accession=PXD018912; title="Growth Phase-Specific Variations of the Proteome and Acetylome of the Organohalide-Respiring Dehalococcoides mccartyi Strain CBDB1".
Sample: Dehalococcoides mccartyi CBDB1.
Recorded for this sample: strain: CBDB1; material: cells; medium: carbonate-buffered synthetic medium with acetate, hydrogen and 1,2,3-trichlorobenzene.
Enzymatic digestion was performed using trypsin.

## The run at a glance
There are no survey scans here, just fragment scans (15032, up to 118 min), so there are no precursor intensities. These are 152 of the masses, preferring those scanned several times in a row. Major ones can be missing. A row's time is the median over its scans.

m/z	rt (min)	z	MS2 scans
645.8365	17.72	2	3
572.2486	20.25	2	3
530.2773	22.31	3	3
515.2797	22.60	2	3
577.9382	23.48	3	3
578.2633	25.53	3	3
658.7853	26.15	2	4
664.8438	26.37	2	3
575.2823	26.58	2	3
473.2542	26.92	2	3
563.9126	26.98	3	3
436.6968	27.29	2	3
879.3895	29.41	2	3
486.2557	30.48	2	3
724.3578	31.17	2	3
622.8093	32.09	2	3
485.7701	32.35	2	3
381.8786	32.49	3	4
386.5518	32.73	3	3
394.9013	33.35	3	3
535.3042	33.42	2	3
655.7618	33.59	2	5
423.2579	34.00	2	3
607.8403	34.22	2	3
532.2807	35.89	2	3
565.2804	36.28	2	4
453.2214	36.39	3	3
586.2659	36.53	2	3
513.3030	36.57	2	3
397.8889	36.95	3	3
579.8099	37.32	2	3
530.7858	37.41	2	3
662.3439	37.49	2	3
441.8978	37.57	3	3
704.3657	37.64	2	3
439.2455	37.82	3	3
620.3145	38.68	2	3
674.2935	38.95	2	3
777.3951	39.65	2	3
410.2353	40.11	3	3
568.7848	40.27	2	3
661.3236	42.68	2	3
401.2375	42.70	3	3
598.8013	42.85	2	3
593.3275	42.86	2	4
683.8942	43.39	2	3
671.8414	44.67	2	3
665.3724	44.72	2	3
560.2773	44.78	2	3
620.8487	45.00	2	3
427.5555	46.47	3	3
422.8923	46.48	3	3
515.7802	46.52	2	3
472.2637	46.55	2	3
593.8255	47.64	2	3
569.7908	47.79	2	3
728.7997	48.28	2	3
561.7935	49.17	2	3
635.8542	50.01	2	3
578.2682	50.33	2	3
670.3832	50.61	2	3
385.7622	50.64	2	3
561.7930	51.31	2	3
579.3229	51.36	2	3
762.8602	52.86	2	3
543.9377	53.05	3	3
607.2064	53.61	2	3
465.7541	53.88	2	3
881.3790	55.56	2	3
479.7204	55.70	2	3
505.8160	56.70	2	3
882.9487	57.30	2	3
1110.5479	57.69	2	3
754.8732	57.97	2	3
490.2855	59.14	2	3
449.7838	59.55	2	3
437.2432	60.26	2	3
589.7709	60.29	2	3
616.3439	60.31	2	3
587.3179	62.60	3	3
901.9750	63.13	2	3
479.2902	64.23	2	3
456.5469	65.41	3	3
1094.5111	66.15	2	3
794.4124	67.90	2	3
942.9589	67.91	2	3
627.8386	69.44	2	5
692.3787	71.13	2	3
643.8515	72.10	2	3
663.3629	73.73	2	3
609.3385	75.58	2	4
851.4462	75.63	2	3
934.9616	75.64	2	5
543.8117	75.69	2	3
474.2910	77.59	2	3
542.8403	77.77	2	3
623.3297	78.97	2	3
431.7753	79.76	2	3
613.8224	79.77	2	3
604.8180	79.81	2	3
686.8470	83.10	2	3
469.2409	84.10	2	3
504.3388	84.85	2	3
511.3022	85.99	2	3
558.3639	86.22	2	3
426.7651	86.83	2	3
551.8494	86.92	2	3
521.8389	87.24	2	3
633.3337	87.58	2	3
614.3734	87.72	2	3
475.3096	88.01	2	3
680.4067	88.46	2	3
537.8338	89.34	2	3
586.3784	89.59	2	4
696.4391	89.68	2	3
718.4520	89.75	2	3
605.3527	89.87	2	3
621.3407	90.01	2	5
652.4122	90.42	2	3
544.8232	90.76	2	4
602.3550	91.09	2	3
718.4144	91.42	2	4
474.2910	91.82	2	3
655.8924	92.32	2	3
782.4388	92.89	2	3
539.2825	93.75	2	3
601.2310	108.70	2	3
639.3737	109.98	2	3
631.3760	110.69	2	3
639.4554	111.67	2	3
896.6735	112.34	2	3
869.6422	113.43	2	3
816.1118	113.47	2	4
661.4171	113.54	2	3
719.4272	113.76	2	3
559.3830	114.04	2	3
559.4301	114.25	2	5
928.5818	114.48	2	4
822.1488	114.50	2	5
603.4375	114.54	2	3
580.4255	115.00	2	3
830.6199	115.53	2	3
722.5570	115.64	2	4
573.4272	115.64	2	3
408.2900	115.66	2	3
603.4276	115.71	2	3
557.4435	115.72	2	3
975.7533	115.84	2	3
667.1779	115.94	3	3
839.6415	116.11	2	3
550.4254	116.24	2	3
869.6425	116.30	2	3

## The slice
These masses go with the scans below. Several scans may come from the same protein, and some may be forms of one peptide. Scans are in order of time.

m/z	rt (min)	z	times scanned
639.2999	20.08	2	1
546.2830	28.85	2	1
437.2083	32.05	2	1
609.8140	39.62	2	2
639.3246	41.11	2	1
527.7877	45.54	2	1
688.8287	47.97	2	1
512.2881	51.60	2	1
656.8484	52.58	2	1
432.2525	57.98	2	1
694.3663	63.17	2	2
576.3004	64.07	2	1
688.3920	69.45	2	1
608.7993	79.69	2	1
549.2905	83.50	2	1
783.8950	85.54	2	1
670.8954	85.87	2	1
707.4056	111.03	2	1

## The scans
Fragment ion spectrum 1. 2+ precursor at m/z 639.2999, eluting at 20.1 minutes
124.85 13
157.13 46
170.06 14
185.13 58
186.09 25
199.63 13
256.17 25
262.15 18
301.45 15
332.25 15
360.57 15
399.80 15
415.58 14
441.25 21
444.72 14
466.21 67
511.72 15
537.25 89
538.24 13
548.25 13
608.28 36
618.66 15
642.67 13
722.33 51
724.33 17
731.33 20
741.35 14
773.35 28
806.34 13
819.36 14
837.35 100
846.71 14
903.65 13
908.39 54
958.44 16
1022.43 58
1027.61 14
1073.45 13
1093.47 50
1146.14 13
Peptide call: ALANADNAAGM[+15.9949]SR, very strong
Protein: DNA alkylation repair protein (cbdbA559, A0A916KM25)
Fragment ions:
- 837.35: y8
- 537.25: y5
- 466.21: y4
- 185.13: b2
- 1022.43: y10
- 908.39: y9
- 722.33: y7
- 1093.47: y11
- 157.13: a2
- 608.28: y6
- 773.35: y8-CH4SO
- 186.09: internal AN
- 256.17: b3
- 441.25: b5
- 262.15: y2
- 724.33: b8-NH3
- 958.44: y10-CH4SO
- 511.72: y10(2+)
- 741.35: b8

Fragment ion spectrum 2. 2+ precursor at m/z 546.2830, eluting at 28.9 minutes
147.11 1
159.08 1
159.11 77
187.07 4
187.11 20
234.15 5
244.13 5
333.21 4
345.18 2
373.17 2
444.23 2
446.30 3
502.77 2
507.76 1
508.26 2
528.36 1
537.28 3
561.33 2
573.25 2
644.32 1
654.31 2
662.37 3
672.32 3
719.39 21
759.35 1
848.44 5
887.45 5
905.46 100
Peptide call: SVGEGTDIVSK, very strong
Protein: Histidine--tRNA ligase (hisS, Q3ZWB6)
Fragment ions:
- 905.46: y9
- 159.11: a2
- 719.39: y7
- 187.11: b2
- 887.45: y9-H2O
- 244.13: b3
- 848.44: y8
- 234.15: y2
- 187.07: internal GE
- 333.21: y3
- 537.28: precursor-H2O(2+)
- 446.30: y4
- 662.37: y6
- 373.17: b4
- 444.23: y9-H2O(2+)
- 561.33: y5
- 345.18: a4
- 502.77: y10(2+)
- 159.08: internal GT
- 759.35: b8
- 147.11: y1

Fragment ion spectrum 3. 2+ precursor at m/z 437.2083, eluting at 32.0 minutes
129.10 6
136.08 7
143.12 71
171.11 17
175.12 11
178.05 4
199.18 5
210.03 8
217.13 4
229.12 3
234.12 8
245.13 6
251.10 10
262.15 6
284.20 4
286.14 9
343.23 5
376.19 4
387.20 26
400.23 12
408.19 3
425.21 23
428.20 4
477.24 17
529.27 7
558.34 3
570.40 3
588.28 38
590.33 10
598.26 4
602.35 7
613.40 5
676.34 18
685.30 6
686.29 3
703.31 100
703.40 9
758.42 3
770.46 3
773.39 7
Peptide call: GLDYYSR, very strong
Protein: Histidine--tRNA ligase (hisS, Q3ZWB6)
Fragment ions:
- 703.31: y5
- 143.12: a2
- 588.28: y4
- 425.21: y3
- 171.11: b2
- 175.12: y1
- 251.10: internal YS
- 286.14: b3
- 136.08: immonium Y
- 262.15: y2
- 685.30: y5-H2O
- 245.13: y2-NH3
- 428.20: precursor-H2O(2+)
- 408.19: y3-NH3
- 229.12: internal LD

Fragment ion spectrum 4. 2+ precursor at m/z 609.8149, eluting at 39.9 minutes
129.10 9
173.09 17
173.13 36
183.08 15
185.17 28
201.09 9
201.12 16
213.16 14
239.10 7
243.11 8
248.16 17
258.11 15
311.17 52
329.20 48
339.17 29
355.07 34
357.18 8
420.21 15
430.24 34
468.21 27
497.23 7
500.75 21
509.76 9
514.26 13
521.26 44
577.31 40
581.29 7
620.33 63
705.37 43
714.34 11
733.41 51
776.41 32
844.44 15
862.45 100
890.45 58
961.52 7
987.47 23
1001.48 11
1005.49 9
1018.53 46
Peptide call: EAGVEIVTGDTK, very strong
Protein: Hydrogenase expression/formation protein HypE (hypE, A0A916NVX2)
Fragment ions:
- 862.45: y8
- 620.33: y6
- 733.41: y7
- 521.26: y5
- 339.17: b4-H2O
- 185.17: internal IV-CO
- 468.21: b5-H2O
- 248.16: y2
- 173.09: a2
- 844.44: y8-H2O
- 420.21: y4
- 258.11: b3
- 183.08: b2-H2O
- 213.16: internal IV
- 129.10: y1-H2O
- 201.09: b2
- 357.18: b4
- 581.29: b6-H2O
- 961.52: y9
Probably mixed in: SLQNAQFTPGR/2 at m/z 609.81, with b2 201.12, y3 329.20, y4 430.24, b5 514.26, y5 577.31, y6 705.37, y7 776.41, y8 890.45

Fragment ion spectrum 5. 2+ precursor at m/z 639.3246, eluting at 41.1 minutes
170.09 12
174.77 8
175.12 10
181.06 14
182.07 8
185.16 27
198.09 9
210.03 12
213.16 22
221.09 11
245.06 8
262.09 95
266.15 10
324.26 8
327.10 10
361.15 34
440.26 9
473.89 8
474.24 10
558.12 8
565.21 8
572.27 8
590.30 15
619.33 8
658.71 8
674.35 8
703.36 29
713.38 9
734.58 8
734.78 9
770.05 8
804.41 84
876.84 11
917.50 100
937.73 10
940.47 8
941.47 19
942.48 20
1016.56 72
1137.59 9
Peptide call: NM[+15.9949]VITAQELDK, strong
Protein: Phosphate transport regulator (cbdbA40, A0A916KL85)
Fragment ions:
- 917.50: y8
- 262.09: b2
- 804.41: y7
- 1016.56: y9
- 361.15: b3
- 703.36: y6
- 185.16: internal VI-CO
- 213.16: internal VI
- 474.24: b4
- 198.09: b2-CH4SO
- 245.06: b2-NH3

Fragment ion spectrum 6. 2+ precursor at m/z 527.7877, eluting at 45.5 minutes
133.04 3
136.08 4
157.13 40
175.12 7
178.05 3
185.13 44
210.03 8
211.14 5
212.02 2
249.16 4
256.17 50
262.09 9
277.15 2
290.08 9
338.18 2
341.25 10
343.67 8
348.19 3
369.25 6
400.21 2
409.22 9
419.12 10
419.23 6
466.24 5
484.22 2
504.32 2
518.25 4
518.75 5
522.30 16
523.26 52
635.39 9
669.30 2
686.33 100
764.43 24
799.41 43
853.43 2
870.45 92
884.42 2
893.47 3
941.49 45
Peptide call: IAALYGYQR, very strong
Protein: Histidine--tRNA ligase (hisS, Q3ZWB6)
Fragment ions:
- 686.33: y5
- 870.45: y7
- 523.26: y4
- 256.17: b3
- 941.49: y8
- 185.13: b2
- 799.41: y6
- 157.13: a2
- 341.25: a4
- 343.67: y5(2+)
- 175.12: y1
- 419.23: internal AALY
- 369.25: b4
- 466.24: y3
- 136.08: immonium Y
- 249.16: internal LY-CO
- 348.19: internal ALY
- 400.21: y6(2+)
- 669.30: y5-NH3
- 277.15: internal LY
- 853.43: y7-NH3

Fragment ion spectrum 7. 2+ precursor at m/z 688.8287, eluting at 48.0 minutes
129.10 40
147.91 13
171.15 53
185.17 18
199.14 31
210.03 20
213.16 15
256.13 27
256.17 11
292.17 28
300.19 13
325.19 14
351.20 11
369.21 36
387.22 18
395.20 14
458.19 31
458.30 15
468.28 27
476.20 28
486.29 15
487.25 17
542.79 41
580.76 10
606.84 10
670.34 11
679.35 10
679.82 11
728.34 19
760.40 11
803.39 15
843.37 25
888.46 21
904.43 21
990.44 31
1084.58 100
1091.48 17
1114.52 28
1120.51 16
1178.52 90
Peptide call: VVSTFDSM[+15.9949]VGYR, very strong
Protein: Cobalamin biosynthesis protein CobD (cobD, Q3ZX56)
Fragment ions:
- 1178.52: y10
- 171.15: a2
- 369.21: b4-H2O
- 199.14: b2
- 990.44: y8
- 1114.52: y10-CH4SO
- 843.37: y7
- 728.34: y6
- 387.22: b4
- 1091.48: y9
- 395.20: y3
- 679.82: precursor-H2O(2+)
- 580.76: y10-H2O(2+)

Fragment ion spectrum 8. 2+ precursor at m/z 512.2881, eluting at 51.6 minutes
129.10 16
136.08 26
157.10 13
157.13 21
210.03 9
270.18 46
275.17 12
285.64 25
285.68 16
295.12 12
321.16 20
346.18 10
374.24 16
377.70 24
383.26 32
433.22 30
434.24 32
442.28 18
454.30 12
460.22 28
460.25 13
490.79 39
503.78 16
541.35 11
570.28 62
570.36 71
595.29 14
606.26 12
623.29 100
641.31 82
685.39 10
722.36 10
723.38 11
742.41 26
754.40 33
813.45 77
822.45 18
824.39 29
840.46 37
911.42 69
Peptide call: [+43.0058]-ILLAHGSGGR, strong
Protein: Hydrogenase expression/formation protein HypE (hypE, A0A916NVX2)
Fragment ions:
- 641.31: y7
- 570.28: y6
- 270.18: b2
- 754.40: y8
- 383.26: b3
- 434.24: y9(2+)
- 433.22: y5
- 285.64: y6(2+)
- 377.70: y8(2+)
- 321.16: y7(2+)
- 503.78: precursor-NH3(2+)
- 129.10: a1
- 157.10: b1
- 454.30: b4

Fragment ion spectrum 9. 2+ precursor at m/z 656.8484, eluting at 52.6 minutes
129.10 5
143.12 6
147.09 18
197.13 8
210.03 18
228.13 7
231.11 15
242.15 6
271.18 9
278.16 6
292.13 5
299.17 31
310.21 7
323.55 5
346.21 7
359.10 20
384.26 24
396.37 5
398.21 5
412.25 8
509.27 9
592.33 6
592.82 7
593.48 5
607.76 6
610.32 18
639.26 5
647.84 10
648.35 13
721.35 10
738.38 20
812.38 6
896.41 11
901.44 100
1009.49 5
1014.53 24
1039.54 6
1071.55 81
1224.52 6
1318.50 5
Peptide call: AGIGIYQTYAQK, very strong
Protein: Histidine--tRNA ligase (hisS, Q3ZWB6)
Fragment ions:
- 901.44: y7
- 1071.55: y9
- 299.17: b4
- 1014.53: y8
- 384.26: a5
- 738.38: y6
- 610.32: y5
- 648.35: precursor-H2O(2+) M+1
- 647.84: precursor-H2O(2+)
- 721.35: y6-NH3
- 271.18: a4
- 509.27: y4
- 412.25: b5
- 228.13: internal GIG
- 346.21: y3
- 592.82: y10(2+)
- 242.15: b3
- 292.13: internal YQ
- 129.10: y1-H2O

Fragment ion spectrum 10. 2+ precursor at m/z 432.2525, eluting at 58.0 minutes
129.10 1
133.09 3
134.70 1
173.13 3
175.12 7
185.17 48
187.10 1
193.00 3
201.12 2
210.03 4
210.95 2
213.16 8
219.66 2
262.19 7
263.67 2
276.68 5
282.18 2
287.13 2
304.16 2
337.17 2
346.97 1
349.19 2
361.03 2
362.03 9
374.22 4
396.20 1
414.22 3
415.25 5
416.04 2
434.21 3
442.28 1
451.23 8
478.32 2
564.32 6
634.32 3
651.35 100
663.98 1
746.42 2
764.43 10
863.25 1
Peptide call: VISLFER, very strong
Protein: Cobalamin biosynthesis protein CobD (cobD, Q3ZX56)
Fragment ions:
- 651.35: y5
- 185.17: a2
- 764.43: y6
- 213.16: b2
- 451.23: y3
- 175.12: y1
- 564.32: y4
- 173.13: internal IS-CO
- 634.32: y5-NH3
- 434.21: y3-NH3
- 746.42: y6-H2O
- 282.18: b3-H2O
- 304.16: y2
- 287.13: y2-NH3
- 201.12: internal IS

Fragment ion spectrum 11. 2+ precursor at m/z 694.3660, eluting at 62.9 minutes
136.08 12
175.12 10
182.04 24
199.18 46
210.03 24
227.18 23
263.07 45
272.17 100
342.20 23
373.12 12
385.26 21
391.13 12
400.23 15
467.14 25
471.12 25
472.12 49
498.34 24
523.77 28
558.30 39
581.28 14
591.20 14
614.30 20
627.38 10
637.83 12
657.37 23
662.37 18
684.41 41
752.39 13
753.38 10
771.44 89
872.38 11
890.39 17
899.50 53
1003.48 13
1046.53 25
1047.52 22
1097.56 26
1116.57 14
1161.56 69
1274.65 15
Peptide call: ILDM[+15.9949]QSGELLPR, very strong
Protein: Hydrogenase expression/formation protein HypE (hypE, A0A916NVX2)
Fragment ions:
- 272.17: y2
- 771.44: y7
- 1161.56: y10
- 899.50: y8
- 199.18: a2
- 263.07: internal DM[+15.9949]
- 684.41: y6
- 523.77: y9(2+)
- 1097.56: y10-CH4SO
- 1046.53: y9
- 498.34: y4
- 227.18: b2
- 342.20: b3
- 385.26: y3
- 662.37: precursor-CH4SO(2+)
- 890.39: b8
- 1274.65: y11
- 1116.57: b10
- 581.28: y10(2+)
- 1003.48: b9
- 637.83: y11(2+)
- 391.13: internal DM[+15.9949]Q
- 872.38: b8-H2O
- 175.12: y1
- 627.38: y5

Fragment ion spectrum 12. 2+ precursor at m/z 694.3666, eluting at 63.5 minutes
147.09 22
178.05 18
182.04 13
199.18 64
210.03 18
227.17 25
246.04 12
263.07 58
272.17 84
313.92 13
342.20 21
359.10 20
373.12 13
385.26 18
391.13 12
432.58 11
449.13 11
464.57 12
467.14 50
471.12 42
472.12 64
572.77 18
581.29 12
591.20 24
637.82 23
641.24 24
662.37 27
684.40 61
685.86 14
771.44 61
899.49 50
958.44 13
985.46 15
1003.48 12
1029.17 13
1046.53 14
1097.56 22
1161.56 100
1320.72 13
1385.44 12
Same precursor as scan 11. Recurring here: scan 11's y3, y6, y7, y8, y9, y10, y10(2+) and y11(2+).
Peptide call: ILDM[+15.9949]QSGELLPR, very strong
Protein: Hydrogenase expression/formation protein HypE (hypE, A0A916NVX2)
Fragment ions:
- 1161.56: y10
- 272.17: y2
- 199.18: a2
- 684.40: y6
- 771.44: y7
- 263.07: internal DM[+15.9949]
- 899.49: y8
- 662.37: precursor-CH4SO(2+)
- 227.17: b2
- 637.82: y11(2+)
- 1097.56: y10-CH4SO
- 342.20: b3
- 385.26: y3
- 572.77: y10-NH3(2+)
- 985.46: b9-H2O
- 1046.53: y9
- 1003.48: b9
- 581.29: y10(2+)
- 391.13: internal DM[+15.9949]Q

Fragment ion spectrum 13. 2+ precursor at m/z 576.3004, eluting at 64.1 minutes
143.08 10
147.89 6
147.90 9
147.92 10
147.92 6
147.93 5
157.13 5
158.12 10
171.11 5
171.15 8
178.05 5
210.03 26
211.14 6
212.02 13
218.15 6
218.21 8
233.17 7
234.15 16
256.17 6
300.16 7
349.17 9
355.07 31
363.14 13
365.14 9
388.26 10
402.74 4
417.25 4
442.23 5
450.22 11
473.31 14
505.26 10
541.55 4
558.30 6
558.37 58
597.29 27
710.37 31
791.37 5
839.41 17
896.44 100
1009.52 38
Peptide call: AALGELFTDSK, very strong
Protein: Phosphate transport regulator (cbdbA40, A0A916KL85)
Fragment ions:
- 896.44: y8
- 1009.52: y9
- 710.37: y6
- 597.29: y5
- 839.41: y7
- 234.15: y2
- 450.22: y4
- 505.26: y9(2+)
- 143.08: b2
- 349.17: y3
- 300.16: internal LGE
- 256.17: b3
- 171.11: internal LG
- 442.23: b5

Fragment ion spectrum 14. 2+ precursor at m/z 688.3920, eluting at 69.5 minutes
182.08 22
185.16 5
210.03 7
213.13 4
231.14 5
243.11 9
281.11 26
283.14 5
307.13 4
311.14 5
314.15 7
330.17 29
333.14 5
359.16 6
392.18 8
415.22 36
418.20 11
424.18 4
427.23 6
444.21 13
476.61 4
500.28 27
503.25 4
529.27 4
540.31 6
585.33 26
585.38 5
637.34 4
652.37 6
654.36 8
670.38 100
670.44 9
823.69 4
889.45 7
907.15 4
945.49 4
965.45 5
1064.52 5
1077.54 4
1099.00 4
Peptide call: none found

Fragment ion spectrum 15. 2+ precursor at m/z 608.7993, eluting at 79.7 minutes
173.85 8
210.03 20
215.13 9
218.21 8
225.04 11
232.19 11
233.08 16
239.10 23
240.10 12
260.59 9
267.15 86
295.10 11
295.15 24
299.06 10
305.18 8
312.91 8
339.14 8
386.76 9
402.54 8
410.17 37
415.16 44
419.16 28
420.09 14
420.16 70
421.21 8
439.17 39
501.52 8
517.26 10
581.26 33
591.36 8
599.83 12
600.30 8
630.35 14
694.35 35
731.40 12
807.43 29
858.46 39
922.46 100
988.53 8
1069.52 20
Peptide call: FFDLLEM[+15.9949]SAK, very strong
Protein: Phosphate transport regulator (cbdbA40, A0A916KL85)
Fragment ions:
- 922.46: y8
- 267.15: a2
- 858.46: y8-CH4SO
- 410.17: b3
- 694.35: y6
- 581.26: y5
- 807.43: y7
- 295.15: b2
- 1069.52: y9
- 630.35: y6-CH4SO
- 517.26: y5-CH4SO
- 305.18: y3

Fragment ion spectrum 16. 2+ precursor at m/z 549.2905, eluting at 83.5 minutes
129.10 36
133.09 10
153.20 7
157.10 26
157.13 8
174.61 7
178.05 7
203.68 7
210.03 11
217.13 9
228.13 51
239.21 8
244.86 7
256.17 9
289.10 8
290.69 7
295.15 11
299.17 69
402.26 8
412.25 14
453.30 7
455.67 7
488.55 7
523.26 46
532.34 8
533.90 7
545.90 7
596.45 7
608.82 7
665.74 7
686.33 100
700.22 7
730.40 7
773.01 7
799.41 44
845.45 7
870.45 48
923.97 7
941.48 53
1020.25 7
Against scan 6, the neutral mass is about 43.01 Da heavier. Shared peaks include scan 6's y4, y5, y6, y7 and y8. Shifted by that mass: that scan's b2 to 228.13, b3 to 299.17, b4 to 412.25.
Peptide call: [+43.0058]-IAALYGYQR, strong
Protein: Histidine--tRNA ligase (hisS, Q3ZWB6)
Fragment ions:
- 686.33: y5
- 299.17: b3
- 941.48: y8
- 228.13: b2
- 870.45: y7
- 523.26: y4
- 799.41: y6
- 129.10: a1
- 157.10: b1
- 412.25: b4
- 256.17: internal AAL

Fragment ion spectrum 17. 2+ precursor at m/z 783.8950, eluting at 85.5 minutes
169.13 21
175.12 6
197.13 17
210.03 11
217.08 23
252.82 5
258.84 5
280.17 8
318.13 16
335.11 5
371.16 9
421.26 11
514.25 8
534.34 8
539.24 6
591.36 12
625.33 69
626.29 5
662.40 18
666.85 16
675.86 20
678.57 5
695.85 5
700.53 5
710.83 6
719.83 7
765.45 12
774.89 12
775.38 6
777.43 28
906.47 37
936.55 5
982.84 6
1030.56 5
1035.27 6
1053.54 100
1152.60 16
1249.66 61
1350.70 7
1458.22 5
Peptide call: TDTPVFEDAGLFVR, very strong
Protein: Histidine--tRNA ligase (hisS, Q3ZWB6)
Fragment ions:
- 1053.54: y9
- 625.33: y11(2+)
- 1249.66: y11
- 906.47: y8
- 777.43: y7
- 217.08: b2
- 169.13: internal PV-CO
- 675.86: y12(2+)
- 662.40: y6
- 197.13: internal PV
- 666.85: y12-H2O(2+)
- 318.13: b3
- 1152.60: y10
- 774.89: precursor-H2O(2+)
- 591.36: y5
- 421.26: y3
- 514.25: b5
- 534.34: y4
- 1350.70: y12
- 175.12: y1
- 775.38: precursor-NH3(2+)

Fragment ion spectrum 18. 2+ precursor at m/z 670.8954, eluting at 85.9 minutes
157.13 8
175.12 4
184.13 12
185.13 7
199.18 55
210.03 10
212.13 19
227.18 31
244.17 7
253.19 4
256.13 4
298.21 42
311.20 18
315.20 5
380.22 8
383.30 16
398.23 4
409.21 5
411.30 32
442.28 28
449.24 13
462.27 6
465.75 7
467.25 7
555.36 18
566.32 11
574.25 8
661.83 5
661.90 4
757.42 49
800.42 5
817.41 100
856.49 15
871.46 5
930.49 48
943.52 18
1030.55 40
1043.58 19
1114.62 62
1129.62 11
Peptide call: LIAILPEEFAPK, very strong
Protein: Hydrogenase expression/formation protein HypE (hypE, A0A916NVX2)
Fragment ions:
- 817.41: y7
- 1114.62: y10
- 199.18: a2
- 930.49: y8
- 298.21: b3
- 411.30: b4
- 227.18: b2
- 1043.58: y9
- 383.30: a4
- 574.25: internal PEEFA
- 157.13: internal IA-CO
- 185.13: internal IA
- 465.75: y8(2+)
- 244.17: y2
- 462.27: y4
- 315.20: y3
- 409.21: y7(2+)

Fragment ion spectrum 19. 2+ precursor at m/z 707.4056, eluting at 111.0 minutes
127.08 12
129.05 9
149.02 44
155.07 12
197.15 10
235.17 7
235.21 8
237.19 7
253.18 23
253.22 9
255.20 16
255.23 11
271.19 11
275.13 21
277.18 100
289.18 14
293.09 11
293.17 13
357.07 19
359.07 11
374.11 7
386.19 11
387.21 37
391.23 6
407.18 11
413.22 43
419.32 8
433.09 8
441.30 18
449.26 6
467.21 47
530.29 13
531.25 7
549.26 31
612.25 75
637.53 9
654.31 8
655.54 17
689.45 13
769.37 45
Peptide call: no reliable match

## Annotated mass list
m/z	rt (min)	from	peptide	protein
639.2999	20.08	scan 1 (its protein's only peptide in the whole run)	ALANADNAAGM[+15.9949]SR	cbdbA559 (rests on one peptide)
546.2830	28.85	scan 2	SVGEGTDIVSK	hisS
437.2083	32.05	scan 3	GLDYYSR	hisS
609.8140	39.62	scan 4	EAGVEIVTGDTK	hypE
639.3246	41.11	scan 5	NM[+15.9949]VITAQELDK	cbdbA40
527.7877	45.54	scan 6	IAALYGYQR	hisS
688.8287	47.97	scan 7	VVSTFDSM[+15.9949]VGYR	cobD
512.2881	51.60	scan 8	[+43.0058]-ILLAHGSGGR	hypE
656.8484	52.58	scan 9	AGIGIYQTYAQK	hisS
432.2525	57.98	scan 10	VISLFER	cobD
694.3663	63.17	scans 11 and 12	ILDM[+15.9949]QSGELLPR	hypE
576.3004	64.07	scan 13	AALGELFTDSK	cbdbA40
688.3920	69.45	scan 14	not assigned	-
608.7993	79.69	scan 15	FFDLLEM[+15.9949]SAK	cbdbA40
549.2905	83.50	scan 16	[+43.0058]-IAALYGYQR	hisS
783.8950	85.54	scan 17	TDTPVFEDAGLFVR	hisS
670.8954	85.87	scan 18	LIAILPEEFAPK	hypE
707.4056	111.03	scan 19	not assigned	-

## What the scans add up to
- Scans 2, 3, 6, 9, 16 and 17: 5 peptides of Histidine--tRNA ligase (hisS, Q3ZWB6). These scans cover residues 29-62, 257-263 and 351-362 of its 418 residues.
- Scans 4, 8, 11, 12 and 18: 4 peptides of Hydrogenase expression/formation protein HypE (hypE, A0A916NVX2). These scans cover residues 6-15, 118-129, 272-283 and 322-333 of its 335 residues.
- Scans 5, 13 and 15: 3 peptides of Phosphate transport regulator (cbdbA40, A0A916KL85). These scans cover residues 13-33 and 162-172 of its 209 residues.
- Scans 7 and 10: 2 peptides of Cobalamin biosynthesis protein CobD (cobD, Q3ZX56). These scans cover residues 33-39 and 175-186 of its 308 residues.